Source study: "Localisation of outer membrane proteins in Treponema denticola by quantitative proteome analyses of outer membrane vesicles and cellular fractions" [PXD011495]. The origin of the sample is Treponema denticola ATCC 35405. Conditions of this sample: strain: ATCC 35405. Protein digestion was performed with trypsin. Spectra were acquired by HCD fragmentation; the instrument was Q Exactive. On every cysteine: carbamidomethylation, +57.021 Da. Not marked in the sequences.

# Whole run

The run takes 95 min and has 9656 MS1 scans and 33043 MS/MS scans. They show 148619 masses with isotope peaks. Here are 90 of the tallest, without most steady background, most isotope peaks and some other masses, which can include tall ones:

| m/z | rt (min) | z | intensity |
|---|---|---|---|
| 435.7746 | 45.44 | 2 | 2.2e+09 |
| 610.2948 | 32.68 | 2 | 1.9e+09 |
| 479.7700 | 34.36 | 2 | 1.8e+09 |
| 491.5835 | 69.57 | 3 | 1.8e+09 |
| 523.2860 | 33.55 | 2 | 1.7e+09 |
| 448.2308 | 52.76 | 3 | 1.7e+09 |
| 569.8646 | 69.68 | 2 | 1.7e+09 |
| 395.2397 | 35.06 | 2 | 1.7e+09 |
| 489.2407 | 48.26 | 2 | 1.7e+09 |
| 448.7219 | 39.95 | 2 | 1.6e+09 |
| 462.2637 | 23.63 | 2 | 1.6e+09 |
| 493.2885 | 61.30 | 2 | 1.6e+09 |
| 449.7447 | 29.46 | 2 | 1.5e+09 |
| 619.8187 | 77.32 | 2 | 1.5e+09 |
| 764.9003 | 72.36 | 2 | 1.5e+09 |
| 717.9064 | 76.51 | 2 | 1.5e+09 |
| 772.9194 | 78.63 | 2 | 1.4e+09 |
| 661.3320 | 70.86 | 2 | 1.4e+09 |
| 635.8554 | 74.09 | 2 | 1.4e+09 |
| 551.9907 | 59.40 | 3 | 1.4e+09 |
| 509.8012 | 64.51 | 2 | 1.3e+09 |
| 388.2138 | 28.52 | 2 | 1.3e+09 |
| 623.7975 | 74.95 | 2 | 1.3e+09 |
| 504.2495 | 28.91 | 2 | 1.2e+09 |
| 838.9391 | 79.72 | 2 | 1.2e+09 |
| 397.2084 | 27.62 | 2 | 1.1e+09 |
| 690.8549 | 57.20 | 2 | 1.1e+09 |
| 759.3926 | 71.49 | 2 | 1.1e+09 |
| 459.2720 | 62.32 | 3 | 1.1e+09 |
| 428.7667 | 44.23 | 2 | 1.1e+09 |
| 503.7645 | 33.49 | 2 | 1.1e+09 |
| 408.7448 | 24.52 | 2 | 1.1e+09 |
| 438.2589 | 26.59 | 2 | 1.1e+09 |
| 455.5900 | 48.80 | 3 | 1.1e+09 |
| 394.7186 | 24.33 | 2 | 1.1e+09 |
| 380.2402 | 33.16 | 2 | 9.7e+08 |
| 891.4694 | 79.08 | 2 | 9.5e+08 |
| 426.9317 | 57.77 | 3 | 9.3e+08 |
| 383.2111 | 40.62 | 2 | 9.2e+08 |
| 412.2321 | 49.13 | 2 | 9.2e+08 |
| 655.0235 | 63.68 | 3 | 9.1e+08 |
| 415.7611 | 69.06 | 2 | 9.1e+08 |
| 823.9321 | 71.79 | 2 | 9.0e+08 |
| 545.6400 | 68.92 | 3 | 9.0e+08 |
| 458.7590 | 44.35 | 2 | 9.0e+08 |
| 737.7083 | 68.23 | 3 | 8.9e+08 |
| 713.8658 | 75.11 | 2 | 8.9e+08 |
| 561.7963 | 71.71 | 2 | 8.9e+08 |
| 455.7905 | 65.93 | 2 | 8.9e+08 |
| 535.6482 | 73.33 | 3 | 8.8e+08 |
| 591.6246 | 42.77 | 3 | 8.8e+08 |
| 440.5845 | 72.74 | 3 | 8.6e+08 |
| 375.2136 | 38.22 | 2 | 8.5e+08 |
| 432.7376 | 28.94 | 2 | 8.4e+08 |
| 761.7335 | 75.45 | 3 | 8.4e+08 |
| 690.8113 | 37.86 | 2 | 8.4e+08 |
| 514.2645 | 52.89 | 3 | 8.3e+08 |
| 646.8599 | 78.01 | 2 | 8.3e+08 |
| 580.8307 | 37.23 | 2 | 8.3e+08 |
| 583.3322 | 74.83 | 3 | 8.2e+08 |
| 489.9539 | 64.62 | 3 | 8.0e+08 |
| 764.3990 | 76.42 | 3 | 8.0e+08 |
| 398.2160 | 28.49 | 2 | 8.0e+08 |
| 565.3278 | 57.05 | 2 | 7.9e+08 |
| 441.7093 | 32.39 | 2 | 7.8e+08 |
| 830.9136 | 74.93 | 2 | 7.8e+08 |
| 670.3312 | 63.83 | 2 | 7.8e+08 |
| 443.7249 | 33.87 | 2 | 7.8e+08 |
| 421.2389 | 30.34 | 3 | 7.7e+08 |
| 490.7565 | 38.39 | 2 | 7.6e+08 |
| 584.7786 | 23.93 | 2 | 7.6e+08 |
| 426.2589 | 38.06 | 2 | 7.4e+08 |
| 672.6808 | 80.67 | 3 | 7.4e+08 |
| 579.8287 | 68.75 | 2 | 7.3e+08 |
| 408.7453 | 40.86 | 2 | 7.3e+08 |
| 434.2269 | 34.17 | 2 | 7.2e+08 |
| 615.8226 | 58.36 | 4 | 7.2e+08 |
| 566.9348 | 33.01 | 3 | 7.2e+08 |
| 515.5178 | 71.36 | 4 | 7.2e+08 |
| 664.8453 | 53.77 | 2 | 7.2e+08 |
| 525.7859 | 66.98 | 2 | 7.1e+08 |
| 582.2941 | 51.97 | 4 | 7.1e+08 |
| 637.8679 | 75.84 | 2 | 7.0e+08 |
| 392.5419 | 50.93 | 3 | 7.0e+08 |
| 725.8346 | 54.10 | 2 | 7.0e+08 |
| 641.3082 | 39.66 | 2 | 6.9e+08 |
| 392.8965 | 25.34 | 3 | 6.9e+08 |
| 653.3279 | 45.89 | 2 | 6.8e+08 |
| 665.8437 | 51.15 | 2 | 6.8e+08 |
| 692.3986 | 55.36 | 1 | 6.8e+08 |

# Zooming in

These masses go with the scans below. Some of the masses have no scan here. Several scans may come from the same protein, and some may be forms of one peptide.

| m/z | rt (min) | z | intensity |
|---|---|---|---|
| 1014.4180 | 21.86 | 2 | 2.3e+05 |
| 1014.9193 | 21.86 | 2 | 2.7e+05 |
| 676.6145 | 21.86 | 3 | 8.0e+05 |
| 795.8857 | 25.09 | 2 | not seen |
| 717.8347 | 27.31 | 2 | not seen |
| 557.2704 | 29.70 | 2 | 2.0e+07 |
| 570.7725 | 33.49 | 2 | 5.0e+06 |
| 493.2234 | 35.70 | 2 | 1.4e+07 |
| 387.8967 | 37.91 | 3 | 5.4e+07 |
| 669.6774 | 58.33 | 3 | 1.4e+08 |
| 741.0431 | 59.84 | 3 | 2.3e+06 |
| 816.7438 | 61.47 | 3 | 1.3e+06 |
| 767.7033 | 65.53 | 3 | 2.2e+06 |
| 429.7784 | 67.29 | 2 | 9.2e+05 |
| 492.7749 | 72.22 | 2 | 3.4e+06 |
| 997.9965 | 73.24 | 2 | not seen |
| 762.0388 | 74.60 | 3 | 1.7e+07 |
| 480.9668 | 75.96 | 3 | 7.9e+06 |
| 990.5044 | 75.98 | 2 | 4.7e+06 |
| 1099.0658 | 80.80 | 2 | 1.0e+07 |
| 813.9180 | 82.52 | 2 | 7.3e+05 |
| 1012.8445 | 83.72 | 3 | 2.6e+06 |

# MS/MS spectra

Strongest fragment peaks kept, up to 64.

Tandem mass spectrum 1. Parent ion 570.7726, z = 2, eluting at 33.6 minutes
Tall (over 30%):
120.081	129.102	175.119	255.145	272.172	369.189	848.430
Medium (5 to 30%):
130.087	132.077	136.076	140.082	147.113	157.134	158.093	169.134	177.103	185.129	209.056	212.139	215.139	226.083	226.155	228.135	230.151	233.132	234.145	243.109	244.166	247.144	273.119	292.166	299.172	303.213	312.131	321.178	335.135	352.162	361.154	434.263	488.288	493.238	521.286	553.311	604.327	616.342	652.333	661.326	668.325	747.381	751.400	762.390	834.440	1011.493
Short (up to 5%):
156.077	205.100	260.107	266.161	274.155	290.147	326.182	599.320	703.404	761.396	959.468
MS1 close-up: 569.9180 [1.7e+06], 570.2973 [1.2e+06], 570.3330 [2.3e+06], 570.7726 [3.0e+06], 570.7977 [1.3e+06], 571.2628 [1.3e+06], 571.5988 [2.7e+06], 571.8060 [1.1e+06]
Annotated peaks: [(129.102, "y1-H2O"), (147.113, "y1"), (130.087, "y1-NH3"), (243.109, "b2"), (321.178, "y3"), (226.083, "b2-NH3"), (234.145, "y2"), (652.333, "y6"), (834.440, "y8-CH4SO"), (434.263, "y4"), (751.400, "y7")]
Match: NQM(ox)VSMLSSK
Confidence: very likely, 85%
Protein: Protein GrpE (grpE, Q73Q17)

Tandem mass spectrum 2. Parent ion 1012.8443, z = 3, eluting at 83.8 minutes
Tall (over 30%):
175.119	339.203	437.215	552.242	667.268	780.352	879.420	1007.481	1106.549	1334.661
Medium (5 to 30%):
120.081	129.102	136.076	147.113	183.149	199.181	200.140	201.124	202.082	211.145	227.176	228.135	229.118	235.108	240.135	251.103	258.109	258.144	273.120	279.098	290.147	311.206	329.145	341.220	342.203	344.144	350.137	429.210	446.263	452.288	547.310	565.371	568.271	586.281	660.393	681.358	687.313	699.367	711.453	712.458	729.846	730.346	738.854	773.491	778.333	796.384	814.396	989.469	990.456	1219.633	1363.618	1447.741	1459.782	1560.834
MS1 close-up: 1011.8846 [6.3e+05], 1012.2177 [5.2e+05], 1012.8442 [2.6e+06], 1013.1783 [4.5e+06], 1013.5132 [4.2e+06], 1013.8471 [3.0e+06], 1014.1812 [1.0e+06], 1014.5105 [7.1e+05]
Annotated peaks: [(175.119, "y1"), (552.242, "y4"), (437.215, "y3"), (780.352, "y6"), (1007.481, "y8"), (1106.549, "y9"), (879.420, "y7"), (1334.661, "y11"), (667.268, "y5"), (990.456, "y8-NH3"), (1447.741, "y12"), (136.076, "imm(Y)"), (227.176, "internal-LL"), (1219.633, "y10"), (681.358, "b6-H2O"), (342.203, "internal-LLD"), (228.135, "internal-NL"), (240.135, "b2-H2O"), (229.118, "internal-ID"), (120.081, "imm(F)"), (199.181, "internal-LL-CO"), (699.367, "b6"), (989.469, "y8-H2O"), (814.396, "b7"), (258.144, "b2"), (258.109, "internal-QE"), (1560.834, "y13"), (201.124, "internal-ID-CO"), (202.082, "internal-NS"), (251.103, "internal-DY-CO"), (429.210, "internal-NSNL"), (738.854, "b13²⁺"), (730.346, "b13-NH3²⁺"), (279.098, "internal-DY"), (568.271, "b5-H2O"), (329.145, "internal-QEA"), (273.120, "y2-NH3"), (1363.618, "b12"), (586.281, "b5"), (341.220, "internal-NLL"), (290.147, "y2"), (350.137, "internal-DYA"), (796.384, "b7-H2O"), (200.140, "internal-NL-CO"), (729.846, "b13-H2O²⁺"), (344.144, "internal-LDD"), (235.108, "internal-YA")]
Match: EKQEAIDYANSNLLLDLVQVLDDFDR
Confidence: near certain, 99%
Protein: Protein GrpE (grpE, Q73Q17)

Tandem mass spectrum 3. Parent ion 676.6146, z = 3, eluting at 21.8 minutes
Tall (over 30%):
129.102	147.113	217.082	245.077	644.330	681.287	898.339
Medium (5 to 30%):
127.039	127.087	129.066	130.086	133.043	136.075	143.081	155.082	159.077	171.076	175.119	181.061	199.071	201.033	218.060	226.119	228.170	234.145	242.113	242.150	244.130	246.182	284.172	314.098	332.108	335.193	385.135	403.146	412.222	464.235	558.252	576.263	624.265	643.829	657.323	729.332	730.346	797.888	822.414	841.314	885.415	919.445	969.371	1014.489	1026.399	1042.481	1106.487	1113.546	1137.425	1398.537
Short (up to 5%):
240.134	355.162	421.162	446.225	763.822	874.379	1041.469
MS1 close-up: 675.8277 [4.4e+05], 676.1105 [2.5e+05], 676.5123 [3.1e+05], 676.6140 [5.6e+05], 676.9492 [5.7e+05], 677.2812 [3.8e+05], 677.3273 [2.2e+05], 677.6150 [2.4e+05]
Annotated peaks: [(129.102, "y1-H2O"), (217.082, "a2"), (245.077, "b2"), (898.339, "y8"), (681.287, "y6"), (147.113, "y1"), (335.193, "y3"), (130.086, "y1-NH3"), (314.098, "b3-H2O"), (385.135, "b4-H2O"), (1026.399, "y10"), (234.145, "y2"), (133.043, "imm(C(cam))"), (218.060, "internal-GC"), (332.108, "b3"), (841.314, "y7"), (464.235, "y4"), (403.146, "b4"), (1398.537, "y13"), (129.066, "internal-GA"), (159.077, "internal-SA"), (969.371, "y9"), (244.130, "internal-KD"), (624.265, "y5"), (228.170, "internal-VK"), (1137.425, "y11-NH3"), (421.162, "y7²⁺"), (446.225, "y4-H2O"), (874.379, "b8")]
Match: DESAVKDEQGAGCGCETSK
Confidence: near certain, 99%
Protein: Protein GrpE (grpE, Q73Q17)

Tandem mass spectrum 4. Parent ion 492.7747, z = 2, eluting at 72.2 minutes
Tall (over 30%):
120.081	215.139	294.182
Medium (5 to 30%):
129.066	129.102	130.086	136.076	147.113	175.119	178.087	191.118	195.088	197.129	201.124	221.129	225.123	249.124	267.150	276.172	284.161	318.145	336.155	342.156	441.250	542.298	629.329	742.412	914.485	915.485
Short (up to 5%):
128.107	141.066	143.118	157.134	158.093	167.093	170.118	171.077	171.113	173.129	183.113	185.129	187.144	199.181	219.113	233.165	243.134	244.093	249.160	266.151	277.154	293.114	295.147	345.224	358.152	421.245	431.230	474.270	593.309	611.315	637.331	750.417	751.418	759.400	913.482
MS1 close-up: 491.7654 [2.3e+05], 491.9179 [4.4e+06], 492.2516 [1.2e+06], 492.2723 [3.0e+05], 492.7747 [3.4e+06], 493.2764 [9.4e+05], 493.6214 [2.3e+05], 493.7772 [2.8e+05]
Annotated peaks: [(120.081, "imm(F)"), (215.139, "a2"), (294.182, "y2"), (129.102, "y1-H2O"), (629.329, "y5"), (147.113, "y1"), (318.145, "internal-STF-H2O"), (441.250, "y3"), (130.086, "y1-NH3"), (742.412, "y6"), (542.298, "y4"), (267.150, "internal-FF-CO"), (249.124, "internal-TF"), (276.172, "y2-H2O"), (336.155, "internal-STF"), (225.123, "b2-H2O"), (201.124, "internal-IS"), (221.129, "internal-TF-CO"), (243.134, "b2"), (277.154, "y2-NH3"), (173.129, "internal-IS-CO"), (183.113, "internal-IS-H2O"), (611.315, "y5-H2O"), (295.147, "internal-FF")]
Match: EIISTFFK
Confidence: near certain, 99%
Protein: ABC transporter, ATP-binding protein, HlyB family (TDE_0028, Q73RQ7)
Likely interfering peptide: AFFGHYLYEVAR, charge 3, m/z 491.58; its peaks: y1 175.119, b2 219.113, y3 345.224, y4 474.270, y5 637.331, y6 750.417, y7 913.482

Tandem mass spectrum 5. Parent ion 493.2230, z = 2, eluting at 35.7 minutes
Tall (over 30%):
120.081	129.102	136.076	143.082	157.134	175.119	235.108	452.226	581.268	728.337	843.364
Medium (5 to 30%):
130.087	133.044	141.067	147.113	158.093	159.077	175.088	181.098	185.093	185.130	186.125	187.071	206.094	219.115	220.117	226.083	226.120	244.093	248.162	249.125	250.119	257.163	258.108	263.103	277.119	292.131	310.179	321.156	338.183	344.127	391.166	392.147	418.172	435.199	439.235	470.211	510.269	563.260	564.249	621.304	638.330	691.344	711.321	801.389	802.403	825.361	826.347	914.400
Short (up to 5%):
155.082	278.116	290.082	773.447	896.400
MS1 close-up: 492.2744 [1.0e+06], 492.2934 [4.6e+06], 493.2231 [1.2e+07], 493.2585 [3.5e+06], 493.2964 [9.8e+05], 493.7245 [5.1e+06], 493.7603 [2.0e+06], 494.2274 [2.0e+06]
Annotated peaks: [(728.337, "y5"), (843.364, "y6"), (120.081, "imm(F)"), (136.076, "imm(Y)"), (143.082, "b2"), (175.119, "y1"), (581.268, "y4"), (235.108, "internal-DF-CO"), (452.226, "y3"), (258.108, "b3"), (321.156, "y2-NH3"), (158.093, "y1-NH3"), (338.183, "y2"), (435.199, "y3-NH3"), (250.119, "internal-NY-CO"), (263.103, "internal-DF"), (563.260, "y4-H2O"), (277.119, "internal-FE"), (914.400, "y7"), (187.071, "internal-AD"), (244.093, "internal-EN"), (392.147, "internal-DFE"), (249.125, "internal-FE-CO"), (825.361, "y6-H2O"), (159.077, "internal-AD-CO"), (226.083, "internal-EN-H2O"), (278.116, "internal-NY")]
Match: AADFENYR
Confidence: near certain, 99%
Protein: Protein GrpE (grpE, Q73Q17)

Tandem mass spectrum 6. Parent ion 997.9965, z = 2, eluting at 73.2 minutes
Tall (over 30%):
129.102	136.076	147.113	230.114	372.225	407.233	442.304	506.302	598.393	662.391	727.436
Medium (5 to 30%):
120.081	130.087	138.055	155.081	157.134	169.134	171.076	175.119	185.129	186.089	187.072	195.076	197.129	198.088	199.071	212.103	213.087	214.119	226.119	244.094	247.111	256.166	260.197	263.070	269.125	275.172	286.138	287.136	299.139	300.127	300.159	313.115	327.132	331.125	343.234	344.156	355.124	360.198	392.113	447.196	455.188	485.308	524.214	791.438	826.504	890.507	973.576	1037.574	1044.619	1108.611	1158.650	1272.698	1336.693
Annotated peaks: [(230.114, "b2"), (407.233, "y3"), (129.102, "y1-H2O"), (506.302, "y4"), (147.113, "y1"), (598.393, "y6-CH4SO"), (727.436, "y7-CH4SO"), (442.304, "y4-CH4SO"), (662.391, "y6"), (973.576, "y9-CH4SO"), (120.081, "imm(F)"), (343.234, "y3-CH4SO"), (1272.698, "y12-CH4SO"), (791.438, "y7"), (1037.574, "y9"), (260.197, "y2"), (826.504, "y8-CH4SO"), (130.087, "y1-NH3"), (212.103, "b2-H2O"), (244.094, "internal-GGE"), (890.507, "y8"), (1336.693, "y12"), (286.138, "internal-VEG"), (327.132, "b4-NH3"), (287.136, "b3"), (256.166, "internal-GVV"), (344.156, "b4"), (1108.611, "y10"), (331.125, "internal-GGES"), (213.087, "b2-NH3"), (269.125, "b3-H2O"), (1158.650, "y11-CH4SO"), (360.198, "internal-VM(ox)I"), (455.188, "b5-H2O")]
Match: TQGGESVNNAFVEGVVM(ox)IK
Confidence: near certain, 99%
Protein: Protein GrpE (grpE, Q73Q17)

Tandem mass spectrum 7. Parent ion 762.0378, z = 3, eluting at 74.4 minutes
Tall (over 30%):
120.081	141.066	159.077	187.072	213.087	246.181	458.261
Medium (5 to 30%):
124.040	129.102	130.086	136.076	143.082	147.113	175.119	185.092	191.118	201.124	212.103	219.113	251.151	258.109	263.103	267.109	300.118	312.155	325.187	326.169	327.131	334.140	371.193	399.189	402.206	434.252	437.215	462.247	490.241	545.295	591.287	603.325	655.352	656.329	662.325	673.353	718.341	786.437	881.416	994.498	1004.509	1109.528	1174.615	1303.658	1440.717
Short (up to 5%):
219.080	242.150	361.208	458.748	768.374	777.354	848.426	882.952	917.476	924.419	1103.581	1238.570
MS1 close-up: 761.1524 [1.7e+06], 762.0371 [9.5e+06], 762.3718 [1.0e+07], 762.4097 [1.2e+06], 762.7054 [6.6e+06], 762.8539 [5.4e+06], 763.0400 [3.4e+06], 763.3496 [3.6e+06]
Annotated peaks: [(187.072, "b2"), (159.077, "a2"), (120.081, "imm(F)"), (246.181, "y2"), (458.261, "y4"), (213.087, "internal-DP"), (258.109, "b3"), (545.295, "y5"), (212.103, "internal-PN"), (191.118, "internal-AF-CO"), (129.102, "y1-H2O"), (147.113, "y1"), (1004.509, "y9"), (662.325, "internal-PNLHEA"), (300.118, "internal-SPD"), (325.187, "internal-PNL"), (312.155, "internal-PDV"), (591.287, "internal-PNLHE"), (673.353, "y6"), (786.437, "y7"), (656.329, "y6-NH3"), (219.113, "internal-AF"), (462.247, "internal-PNLH"), (334.140, "internal-AFD"), (1174.615, "y11"), (267.109, "internal-HE"), (130.086, "y1-NH3"), (263.103, "internal-FD"), (327.131, "internal-DPN"), (185.092, "internal-SP"), (1303.658, "y12"), (251.151, "internal-LH"), (1440.717, "y13"), (399.189, "internal-SPDV"), (437.215, "internal-HEAV"), (917.476, "y8"), (361.208, "y3"), (882.952, "y16²⁺"), (219.080, "internal-SM"), (242.150, "internal-IQ"), (1103.581, "y10")]
Match: GEAFDPNLHEAVSMIQSPDVK
Confidence: near certain, 99%
Protein: Protein GrpE (grpE, Q73Q17)
Likely interfering peptide: AAGSEDLYDIWER, charge 2, m/z 762.85; its peaks: b2 143.082, y1 175.119, y3 490.241, y4 603.325, y6 881.416, y7 994.498, y8 1109.528, y9 1238.570

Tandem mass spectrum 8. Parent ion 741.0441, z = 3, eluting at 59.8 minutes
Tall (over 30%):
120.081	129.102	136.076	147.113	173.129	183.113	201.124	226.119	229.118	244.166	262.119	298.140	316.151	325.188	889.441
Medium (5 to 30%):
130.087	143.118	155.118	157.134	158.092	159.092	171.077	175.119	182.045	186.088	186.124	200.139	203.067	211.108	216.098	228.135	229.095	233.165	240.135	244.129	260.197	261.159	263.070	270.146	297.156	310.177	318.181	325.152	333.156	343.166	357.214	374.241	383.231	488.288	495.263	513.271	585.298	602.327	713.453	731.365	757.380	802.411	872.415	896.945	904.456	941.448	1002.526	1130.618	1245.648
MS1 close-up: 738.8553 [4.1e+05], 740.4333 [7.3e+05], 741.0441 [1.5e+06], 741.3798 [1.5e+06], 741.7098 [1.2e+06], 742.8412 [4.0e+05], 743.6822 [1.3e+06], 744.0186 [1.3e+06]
Annotated peaks: [(129.102, "y1-H2O"), (229.118, "b2"), (298.140, "b3-H2O"), (120.081, "imm(F)"), (201.124, "a2"), (889.441, "y8"), (147.113, "y1"), (316.151, "b3"), (262.119, "internal-FN"), (130.087, "y1-NH3"), (1002.526, "y9"), (602.327, "y5"), (186.088, "internal-NA"), (802.411, "y7"), (731.365, "y6"), (216.098, "internal-NT"), (260.197, "y2"), (261.159, "internal-IF"), (233.165, "internal-IF-CO"), (158.092, "internal-NA-CO"), (872.415, "y8-NH3"), (203.067, "internal-DS"), (1130.618, "y10"), (244.129, "internal-DK"), (1245.648, "y11"), (488.288, "y4"), (896.945, "y16²⁺"), (333.156, "internal-FNA"), (229.095, "internal-NN"), (200.139, "internal-NL-CO"), (228.135, "internal-NL"), (374.241, "y3"), (357.214, "y3-NH3"), (757.380, "y14-H2O²⁺"), (211.108, "b2-H2O"), (585.298, "y5-NH3")]
Match: LDSIFNANTDKISAENNNLK
Confidence: near certain, 99%
Protein: FAD:protein FMN transferase (TDE_2614, Q73JG1)

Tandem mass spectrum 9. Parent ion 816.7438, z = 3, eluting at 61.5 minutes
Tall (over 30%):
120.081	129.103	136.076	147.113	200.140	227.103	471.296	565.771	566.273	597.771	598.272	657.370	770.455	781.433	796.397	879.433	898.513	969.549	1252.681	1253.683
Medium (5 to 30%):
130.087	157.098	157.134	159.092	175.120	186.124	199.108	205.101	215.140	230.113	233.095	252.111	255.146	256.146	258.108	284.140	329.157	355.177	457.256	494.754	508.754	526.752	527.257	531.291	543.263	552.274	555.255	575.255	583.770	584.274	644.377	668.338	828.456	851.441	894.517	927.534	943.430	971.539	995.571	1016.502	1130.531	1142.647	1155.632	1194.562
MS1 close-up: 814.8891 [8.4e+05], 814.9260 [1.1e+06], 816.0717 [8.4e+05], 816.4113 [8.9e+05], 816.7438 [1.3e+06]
Annotated peaks: nothing assigned
Match: no reliable match

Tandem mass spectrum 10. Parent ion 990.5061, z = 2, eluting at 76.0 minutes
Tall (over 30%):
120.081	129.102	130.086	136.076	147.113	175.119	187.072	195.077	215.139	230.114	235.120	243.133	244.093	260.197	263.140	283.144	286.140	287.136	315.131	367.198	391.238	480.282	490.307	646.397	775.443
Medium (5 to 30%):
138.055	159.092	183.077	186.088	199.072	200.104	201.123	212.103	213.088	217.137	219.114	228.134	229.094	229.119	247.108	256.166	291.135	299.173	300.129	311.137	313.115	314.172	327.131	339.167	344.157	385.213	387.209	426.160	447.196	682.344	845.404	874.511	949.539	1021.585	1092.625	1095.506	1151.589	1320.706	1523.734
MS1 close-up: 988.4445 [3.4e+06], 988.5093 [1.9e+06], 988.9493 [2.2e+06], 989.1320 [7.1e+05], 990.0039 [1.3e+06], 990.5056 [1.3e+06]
Annotated peaks: [(120.081, "imm(F)"), (129.102, "y1-H2O"), (147.113, "y1"), (230.114, "b2"), (391.238, "y3"), (490.307, "y4"), (244.093, "internal-GGE"), (260.197, "y2"), (646.397, "y6"), (130.086, "y1-NH3"), (775.443, "y7"), (286.140, "internal-VEG"), (287.136, "b3"), (874.511, "y8"), (212.103, "b2-H2O"), (300.129, "internal-NNA"), (1021.585, "y9"), (256.166, "internal-GVV"), (327.131, "b4-NH3"), (447.196, "internal-NNAF"), (213.088, "b2-NH3"), (1320.706, "y12"), (1092.625, "y10"), (344.157, "b4"), (387.209, "internal-GVVM")]
Match: TQGGESVNNAFVEGVVMIK via the M+1 peak
Confidence: near certain, 99%
Protein: Protein GrpE (grpE, Q73Q17)

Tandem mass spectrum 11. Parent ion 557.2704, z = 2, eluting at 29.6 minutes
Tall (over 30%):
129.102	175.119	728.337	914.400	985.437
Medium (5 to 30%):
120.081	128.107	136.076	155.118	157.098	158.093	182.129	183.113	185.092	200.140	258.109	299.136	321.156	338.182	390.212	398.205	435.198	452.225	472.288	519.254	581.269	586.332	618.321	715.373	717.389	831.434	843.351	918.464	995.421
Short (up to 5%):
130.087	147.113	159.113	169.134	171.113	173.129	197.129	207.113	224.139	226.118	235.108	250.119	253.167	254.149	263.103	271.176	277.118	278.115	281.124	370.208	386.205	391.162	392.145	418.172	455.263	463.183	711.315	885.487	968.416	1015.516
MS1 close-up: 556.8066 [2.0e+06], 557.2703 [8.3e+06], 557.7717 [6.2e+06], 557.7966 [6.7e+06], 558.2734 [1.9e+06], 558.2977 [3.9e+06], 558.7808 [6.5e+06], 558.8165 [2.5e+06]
Against scan 5, this peptide measures about 128.09 Da heavier. Recurring here: scan 5's y1, y2, y3, y4, y5 and y7. Moved by the same mass: that scan's b2 to 271.176 (b3 here), b3 to 386.205 (b4 here).
Annotated peaks: [(728.337, "y5"), (985.437, "y8"), (914.400, "y7"), (175.119, "y1"), (452.225, "y3"), (120.081, "imm(F)"), (136.076, "imm(Y)"), (183.113, "b2-NH3"), (435.198, "y3-NH3"), (158.093, "y1-NH3"), (581.269, "y4"), (182.129, "b2-H2O"), (321.156, "y2-NH3"), (200.140, "b2"), (338.182, "y2"), (258.109, "internal-AAD"), (185.092, "b4-NH3²⁺"), (271.176, "b3"), (277.118, "internal-FE"), (250.119, "internal-NY-CO"), (391.162, "internal-FEN"), (253.167, "b3-H2O"), (235.108, "internal-DF-CO"), (254.149, "b3-NH3"), (711.315, "y5-NH3"), (392.145, "internal-DFE"), (968.416, "y8-NH3"), (463.183, "internal-ADFE"), (386.205, "b4"), (278.115, "internal-NY"), (263.103, "internal-DF")]
Match: KAADFENYR
Confidence: near certain, 99%
Protein: Protein GrpE (grpE, Q73Q17)

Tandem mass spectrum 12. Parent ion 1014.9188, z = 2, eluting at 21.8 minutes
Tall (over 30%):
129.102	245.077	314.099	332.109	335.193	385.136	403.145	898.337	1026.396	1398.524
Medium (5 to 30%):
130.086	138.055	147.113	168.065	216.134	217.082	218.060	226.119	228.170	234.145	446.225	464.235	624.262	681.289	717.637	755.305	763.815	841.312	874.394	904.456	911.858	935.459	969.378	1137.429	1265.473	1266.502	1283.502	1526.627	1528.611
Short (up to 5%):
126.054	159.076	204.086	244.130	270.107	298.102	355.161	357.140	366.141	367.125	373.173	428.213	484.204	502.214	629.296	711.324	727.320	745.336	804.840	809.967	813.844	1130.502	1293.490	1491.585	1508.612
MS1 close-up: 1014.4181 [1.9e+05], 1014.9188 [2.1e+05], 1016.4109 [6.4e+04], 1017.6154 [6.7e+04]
Annotated peaks: [(385.136, "b4-H2O"), (129.102, "y1-H2O"), (314.099, "b3-H2O"), (245.077, "b2"), (332.109, "b3"), (403.145, "b4"), (1026.396, "y10"), (898.337, "y8"), (335.193, "y3"), (1398.524, "y13"), (234.145, "y2"), (681.289, "y6"), (1526.627, "y14"), (217.082, "a2"), (1137.429, "y11-NH3"), (763.815, "y14²⁺"), (841.312, "y7"), (130.086, "y1-NH3"), (147.113, "y1"), (218.060, "internal-GC"), (969.378, "y9"), (464.235, "y4"), (1283.502, "y12"), (446.225, "y4-H2O"), (228.170, "internal-VK"), (624.262, "y5"), (216.134, "y2-H2O"), (755.305, "y14-NH3²⁺"), (355.161, "internal-KDE-H2O"), (502.214, "b5"), (727.320, "b7-H2O"), (373.173, "internal-KDE"), (159.076, "internal-SA"), (484.204, "b5-H2O"), (745.336, "b7"), (1508.612, "y14-H2O"), (244.130, "internal-KD"), (804.840, "y15-NH3²⁺"), (1130.502, "b11")]
Match: DESAVKDEQGAGCGCETSK via the M+1 peak
Confidence: near certain, 99%
Protein: Protein GrpE (grpE, Q73Q17)

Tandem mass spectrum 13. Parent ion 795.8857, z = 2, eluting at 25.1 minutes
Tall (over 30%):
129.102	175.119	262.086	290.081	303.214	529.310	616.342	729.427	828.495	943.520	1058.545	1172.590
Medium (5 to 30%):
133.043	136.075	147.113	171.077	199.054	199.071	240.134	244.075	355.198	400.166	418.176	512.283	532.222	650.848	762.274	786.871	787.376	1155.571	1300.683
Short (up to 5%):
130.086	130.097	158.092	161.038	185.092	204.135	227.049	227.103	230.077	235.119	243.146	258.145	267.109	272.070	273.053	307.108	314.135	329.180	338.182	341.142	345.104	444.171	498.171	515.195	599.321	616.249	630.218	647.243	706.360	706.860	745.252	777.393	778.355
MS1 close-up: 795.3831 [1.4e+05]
Annotated peaks: [(175.119, "y1"), (303.214, "y2"), (616.342, "y5"), (1172.590, "y10"), (529.310, "y4"), (729.427, "y6"), (828.495, "y7"), (262.086, "a2"), (943.520, "y8"), (1058.545, "y9"), (290.081, "b2"), (240.134, "internal-EK-H2O"), (133.043, "a1"), (650.848, "y11²⁺"), (1300.683, "y11"), (787.376, "precursor-NH3²⁺ 13C"), (786.871, "precursor-NH3²⁺"), (512.283, "y4-NH3"), (1155.571, "y10-NH3"), (762.274, "b6"), (355.198, "internal-PEK"), (532.222, "b4"), (418.176, "b3"), (400.166, "b3-H2O"), (272.070, "b2-H2O"), (515.195, "b4-NH3"), (243.146, "internal-KN"), (345.104, "internal-NDD"), (647.243, "b5"), (630.218, "b5-NH3"), (745.252, "b6-NH3"), (227.103, "internal-PE"), (258.145, "internal-EK"), (444.171, "internal-NDDV"), (158.092, "y1-NH3"), (706.860, "y12-NH3²⁺"), (599.321, "y5-NH3"), (314.135, "internal-SPE"), (230.077, "internal-ND"), (706.360, "y12-H2O²⁺"), (185.092, "internal-SP")]
Match: CEKNDDVLSPEKR via the M+1 peak
Confidence: near certain, 99%
Protein: Protein GrpE (grpE, Q73Q17)

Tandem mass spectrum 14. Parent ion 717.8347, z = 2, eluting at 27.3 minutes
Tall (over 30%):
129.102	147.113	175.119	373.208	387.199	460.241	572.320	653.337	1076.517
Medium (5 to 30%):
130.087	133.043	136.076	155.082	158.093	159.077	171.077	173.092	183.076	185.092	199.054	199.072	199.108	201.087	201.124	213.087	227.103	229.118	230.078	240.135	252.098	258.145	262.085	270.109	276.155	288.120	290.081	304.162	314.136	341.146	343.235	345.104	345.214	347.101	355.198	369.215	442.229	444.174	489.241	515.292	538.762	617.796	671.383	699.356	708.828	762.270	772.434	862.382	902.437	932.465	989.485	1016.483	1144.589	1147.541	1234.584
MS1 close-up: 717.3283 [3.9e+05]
Annotated peaks: [(129.102, "y1-H2O"), (373.208, "y3"), (147.113, "y1"), (460.241, "y4"), (262.085, "a2"), (130.087, "y1-NH3"), (258.145, "y2-H2O"), (276.155, "y2"), (133.043, "a1"), (290.081, "b2"), (1016.483, "y9"), (345.104, "internal-NDD"), (314.136, "internal-SPE"), (762.270, "b6"), (444.174, "internal-NDDV"), (442.229, "y4-H2O"), (355.198, "y3-H2O"), (1144.589, "y10")]
Match: CEKNDDVLSPEK via the M+1 peak
Confidence: near certain, 99%
Protein: Protein GrpE (grpE, Q73Q17)

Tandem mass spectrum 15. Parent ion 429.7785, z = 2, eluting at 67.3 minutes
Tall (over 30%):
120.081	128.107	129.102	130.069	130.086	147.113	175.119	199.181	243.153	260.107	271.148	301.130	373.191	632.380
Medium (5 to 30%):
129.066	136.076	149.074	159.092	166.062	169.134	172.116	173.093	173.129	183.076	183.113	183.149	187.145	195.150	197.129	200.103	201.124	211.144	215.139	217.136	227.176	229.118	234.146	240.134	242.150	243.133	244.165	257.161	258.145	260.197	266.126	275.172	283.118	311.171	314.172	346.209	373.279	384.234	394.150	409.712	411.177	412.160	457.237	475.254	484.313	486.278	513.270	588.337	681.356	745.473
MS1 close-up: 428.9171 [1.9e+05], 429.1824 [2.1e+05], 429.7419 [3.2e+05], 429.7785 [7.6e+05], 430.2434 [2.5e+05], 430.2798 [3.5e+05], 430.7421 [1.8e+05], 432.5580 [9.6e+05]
Annotated peaks: [(129.102, "y1-H2O"), (199.181, "a2"), (373.191, "internal-IMQ"), (147.113, "y1"), (130.086, "y1-NH3"), (632.380, "y5"), (260.197, "y2"), (227.176, "b2"), (373.279, "y3"), (486.278, "b4"), (484.313, "y4-NH3")]
Match: LIMQLIK
Confidence: likely, 70%
Protein: ABC transporter, ATP-binding protein (TDE_1901, Q73LG3), if the peptide is right

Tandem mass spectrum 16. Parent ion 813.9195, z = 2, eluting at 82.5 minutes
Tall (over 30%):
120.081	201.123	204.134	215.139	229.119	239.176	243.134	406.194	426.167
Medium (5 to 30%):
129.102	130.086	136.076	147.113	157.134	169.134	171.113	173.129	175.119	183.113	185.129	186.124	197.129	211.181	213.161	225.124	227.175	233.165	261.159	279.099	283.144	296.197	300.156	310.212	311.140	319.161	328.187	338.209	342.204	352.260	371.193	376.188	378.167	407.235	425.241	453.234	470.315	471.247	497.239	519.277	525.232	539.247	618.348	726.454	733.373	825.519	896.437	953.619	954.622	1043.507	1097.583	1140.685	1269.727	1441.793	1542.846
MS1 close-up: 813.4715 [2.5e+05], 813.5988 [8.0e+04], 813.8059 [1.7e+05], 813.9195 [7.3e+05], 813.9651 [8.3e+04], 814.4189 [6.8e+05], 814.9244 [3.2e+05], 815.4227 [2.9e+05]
Annotated peaks: [(215.139, "a2"), (243.134, "b2"), (120.081, "imm(F)"), (229.119, "internal-LD"), (201.123, "internal-IS"), (406.194, "y4"), (426.167, "internal-FYD"), (204.134, "y2"), (519.277, "y5"), (129.102, "y1-H2O"), (173.129, "internal-IS-CO"), (453.234, "b4-H2O"), (896.437, "y8"), (1043.507, "y9"), (136.076, "imm(Y)"), (319.161, "y3"), (225.124, "b2-H2O"), (733.373, "y7"), (338.209, "b3-H2O"), (618.348, "y6"), (183.113, "internal-IS-H2O"), (471.247, "b4"), (147.113, "y1"), (342.204, "internal-LLD"), (233.165, "internal-IF-CO"), (378.167, "internal-YDV"), (525.232, "internal-FYDV"), (261.159, "internal-IF"), (283.144, "internal-FY-CO"), (376.188, "internal-DIF"), (311.140, "internal-FY"), (213.161, "internal-VI"), (279.099, "internal-YD"), (130.086, "y1-NH3"), (186.124, "y2-H2O"), (539.247, "internal-DIFY"), (227.175, "internal-LL"), (328.187, "internal-DVI")]
Match: ELLDIFYDVISDGK
Confidence: near certain, 99%
Protein: ABC transporter, ATP-binding protein (TDE_1901, Q73LG3)

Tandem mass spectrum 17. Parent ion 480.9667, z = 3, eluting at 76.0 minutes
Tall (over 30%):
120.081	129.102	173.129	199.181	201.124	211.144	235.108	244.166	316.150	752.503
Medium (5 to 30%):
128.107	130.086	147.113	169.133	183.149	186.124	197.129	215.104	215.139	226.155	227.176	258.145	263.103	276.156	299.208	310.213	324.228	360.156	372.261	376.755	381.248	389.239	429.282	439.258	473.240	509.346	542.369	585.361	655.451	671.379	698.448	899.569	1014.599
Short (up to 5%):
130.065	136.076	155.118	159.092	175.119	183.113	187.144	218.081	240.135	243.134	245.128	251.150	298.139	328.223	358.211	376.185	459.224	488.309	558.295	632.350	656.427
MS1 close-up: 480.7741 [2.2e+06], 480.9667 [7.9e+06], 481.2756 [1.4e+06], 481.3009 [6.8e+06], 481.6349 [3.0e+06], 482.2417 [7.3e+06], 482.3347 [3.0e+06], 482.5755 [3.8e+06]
Annotated peaks: [(199.181, "a2"), (129.102, "y1-H2O"), (120.081, "imm(F)"), (244.166, "y2"), (316.150, "internal-TVD"), (752.503, "y7"), (429.282, "y4"), (542.369, "y5"), (509.346, "internal-PLIGK"), (147.113, "y1"), (227.176, "b2"), (226.155, "y2-H2O"), (324.228, "internal-PLI"), (310.213, "b3-H2O"), (299.208, "internal-IGK"), (360.156, "internal-DFP"), (1014.599, "y9"), (655.451, "y6"), (376.755, "y7²⁺"), (473.240, "internal-DFPL"), (899.569, "y8"), (671.379, "b6-H2O"), (130.086, "y1-NH3"), (372.261, "y3"), (381.248, "internal-PLIG"), (328.223, "b3"), (298.139, "internal-TVD-H2O"), (459.224, "internal-VDFP"), (358.211, "internal-FPL")]
Match: LITVDFPLIGKPK
Confidence: near certain, 99%
Protein: FAD:protein FMN transferase (TDE_2614, Q73JG1)

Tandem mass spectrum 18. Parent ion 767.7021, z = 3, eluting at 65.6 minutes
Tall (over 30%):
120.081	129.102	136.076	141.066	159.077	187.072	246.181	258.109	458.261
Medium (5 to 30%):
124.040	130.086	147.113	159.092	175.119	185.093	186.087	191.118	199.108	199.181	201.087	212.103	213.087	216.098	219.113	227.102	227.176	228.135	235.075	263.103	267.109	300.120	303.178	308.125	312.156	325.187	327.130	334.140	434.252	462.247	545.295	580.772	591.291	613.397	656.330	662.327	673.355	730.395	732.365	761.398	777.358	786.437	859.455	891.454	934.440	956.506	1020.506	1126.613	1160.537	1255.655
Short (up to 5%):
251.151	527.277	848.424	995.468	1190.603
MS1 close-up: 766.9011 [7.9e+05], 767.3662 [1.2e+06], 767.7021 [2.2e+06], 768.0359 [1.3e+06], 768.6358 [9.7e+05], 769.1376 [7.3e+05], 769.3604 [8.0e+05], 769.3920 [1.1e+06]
Annotated peaks: [(187.072, "b2"), (120.081, "imm(F)"), (159.077, "a2"), (246.181, "y2"), (458.261, "y4"), (129.102, "y1-H2O"), (258.109, "b3"), (147.113, "y1"), (191.118, "internal-AF-CO"), (213.087, "internal-DP"), (212.103, "internal-PN"), (545.295, "y5"), (216.098, "internal-QS"), (130.086, "y1-NH3"), (662.327, "internal-PNLHEA"), (325.187, "internal-PNL"), (219.113, "internal-AF"), (334.140, "internal-AFD"), (591.291, "internal-PNLHE"), (956.506, "y9-CH4SO"), (673.355, "y6"), (462.247, "internal-PNLH"), (263.103, "internal-FD"), (327.130, "internal-DPN"), (786.437, "y7"), (300.120, "internal-SPD"), (312.156, "internal-PDV"), (1020.506, "y9"), (1126.613, "y11-CH4SO"), (267.109, "internal-HE"), (201.087, "internal-EA"), (235.075, "internal-SM(ox)"), (656.330, "y6-NH3"), (1255.655, "y12-CH4SO"), (228.135, "internal-NL"), (185.093, "internal-SP"), (251.151, "internal-LH"), (1190.603, "y11")]
Match: GEAFDPNLHEAVSM(ox)IQSPDVK via the M+1 peak
Confidence: very likely, 95%
Protein: Protein GrpE (grpE, Q73Q17)

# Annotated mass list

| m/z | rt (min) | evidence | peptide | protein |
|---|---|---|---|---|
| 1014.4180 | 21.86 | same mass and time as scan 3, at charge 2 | DESAVKDEQGAGCGCETSK | grpE |
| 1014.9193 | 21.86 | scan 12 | DESAVKDEQGAGCGCETSK via the M+1 peak | grpE |
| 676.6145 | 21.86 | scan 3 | DESAVKDEQGAGCGCETSK | grpE |
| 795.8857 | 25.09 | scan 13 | CEKNDDVLSPEKR via the M+1 peak | grpE |
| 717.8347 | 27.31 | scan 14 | CEKNDDVLSPEK via the M+1 peak | grpE |
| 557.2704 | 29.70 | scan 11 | KAADFENYR | grpE |
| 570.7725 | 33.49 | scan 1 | NQM(ox)VSMLSSK | grpE |
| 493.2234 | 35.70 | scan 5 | AADFENYR | grpE |
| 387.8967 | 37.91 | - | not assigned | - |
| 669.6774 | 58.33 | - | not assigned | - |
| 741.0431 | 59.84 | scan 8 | LDSIFNANTDKISAENNNLK | FAD:protein FMN transferase (Q73JG1) |
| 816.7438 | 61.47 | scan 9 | not assigned | - |
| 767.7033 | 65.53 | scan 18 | GEAFDPNLHEAVSM(ox)IQSPDVK via the M+1 peak | grpE |
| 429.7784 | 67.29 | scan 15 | LIMQLIK (uncertain) | ABC transporter, ATP-binding protein (Q73LG3), if the peptide is right |
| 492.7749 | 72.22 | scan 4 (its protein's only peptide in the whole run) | EIISTFFK | ABC transporter, ATP-binding protein, HlyB family (Q73RQ7) (rests on one peptide) |
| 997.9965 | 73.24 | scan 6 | TQGGESVNNAFVEGVVM(ox)IK | grpE |
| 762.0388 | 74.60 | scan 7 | GEAFDPNLHEAVSMIQSPDVK | grpE |
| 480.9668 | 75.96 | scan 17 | LITVDFPLIGKPK | FAD:protein FMN transferase (Q73JG1) |
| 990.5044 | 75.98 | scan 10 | TQGGESVNNAFVEGVVMIK via the M+1 peak | grpE |
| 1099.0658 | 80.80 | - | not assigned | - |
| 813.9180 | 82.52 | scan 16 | ELLDIFYDVISDGK | ABC transporter, ATP-binding protein (Q73LG3) |
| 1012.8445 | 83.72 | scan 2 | EKQEAIDYANSNLLLDLVQVLDDFDR | grpE |

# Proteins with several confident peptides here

- Scans 1, 2, 3, 5, 6, 7, 10, 11, 12, 13, 14 and 18: 9 peptides of Protein GrpE (grpE, Q73Q17). These scans cover residues 27-45, 63-75, 93-101, 107-132, 139-167 and 177-197 of its 247 residues.
- Scans 8 and 17: 2 peptides of FAD:protein FMN transferase (TDE_2614, Q73JG1). These scans cover residues 66-85 and 325-337 of its 371 residues.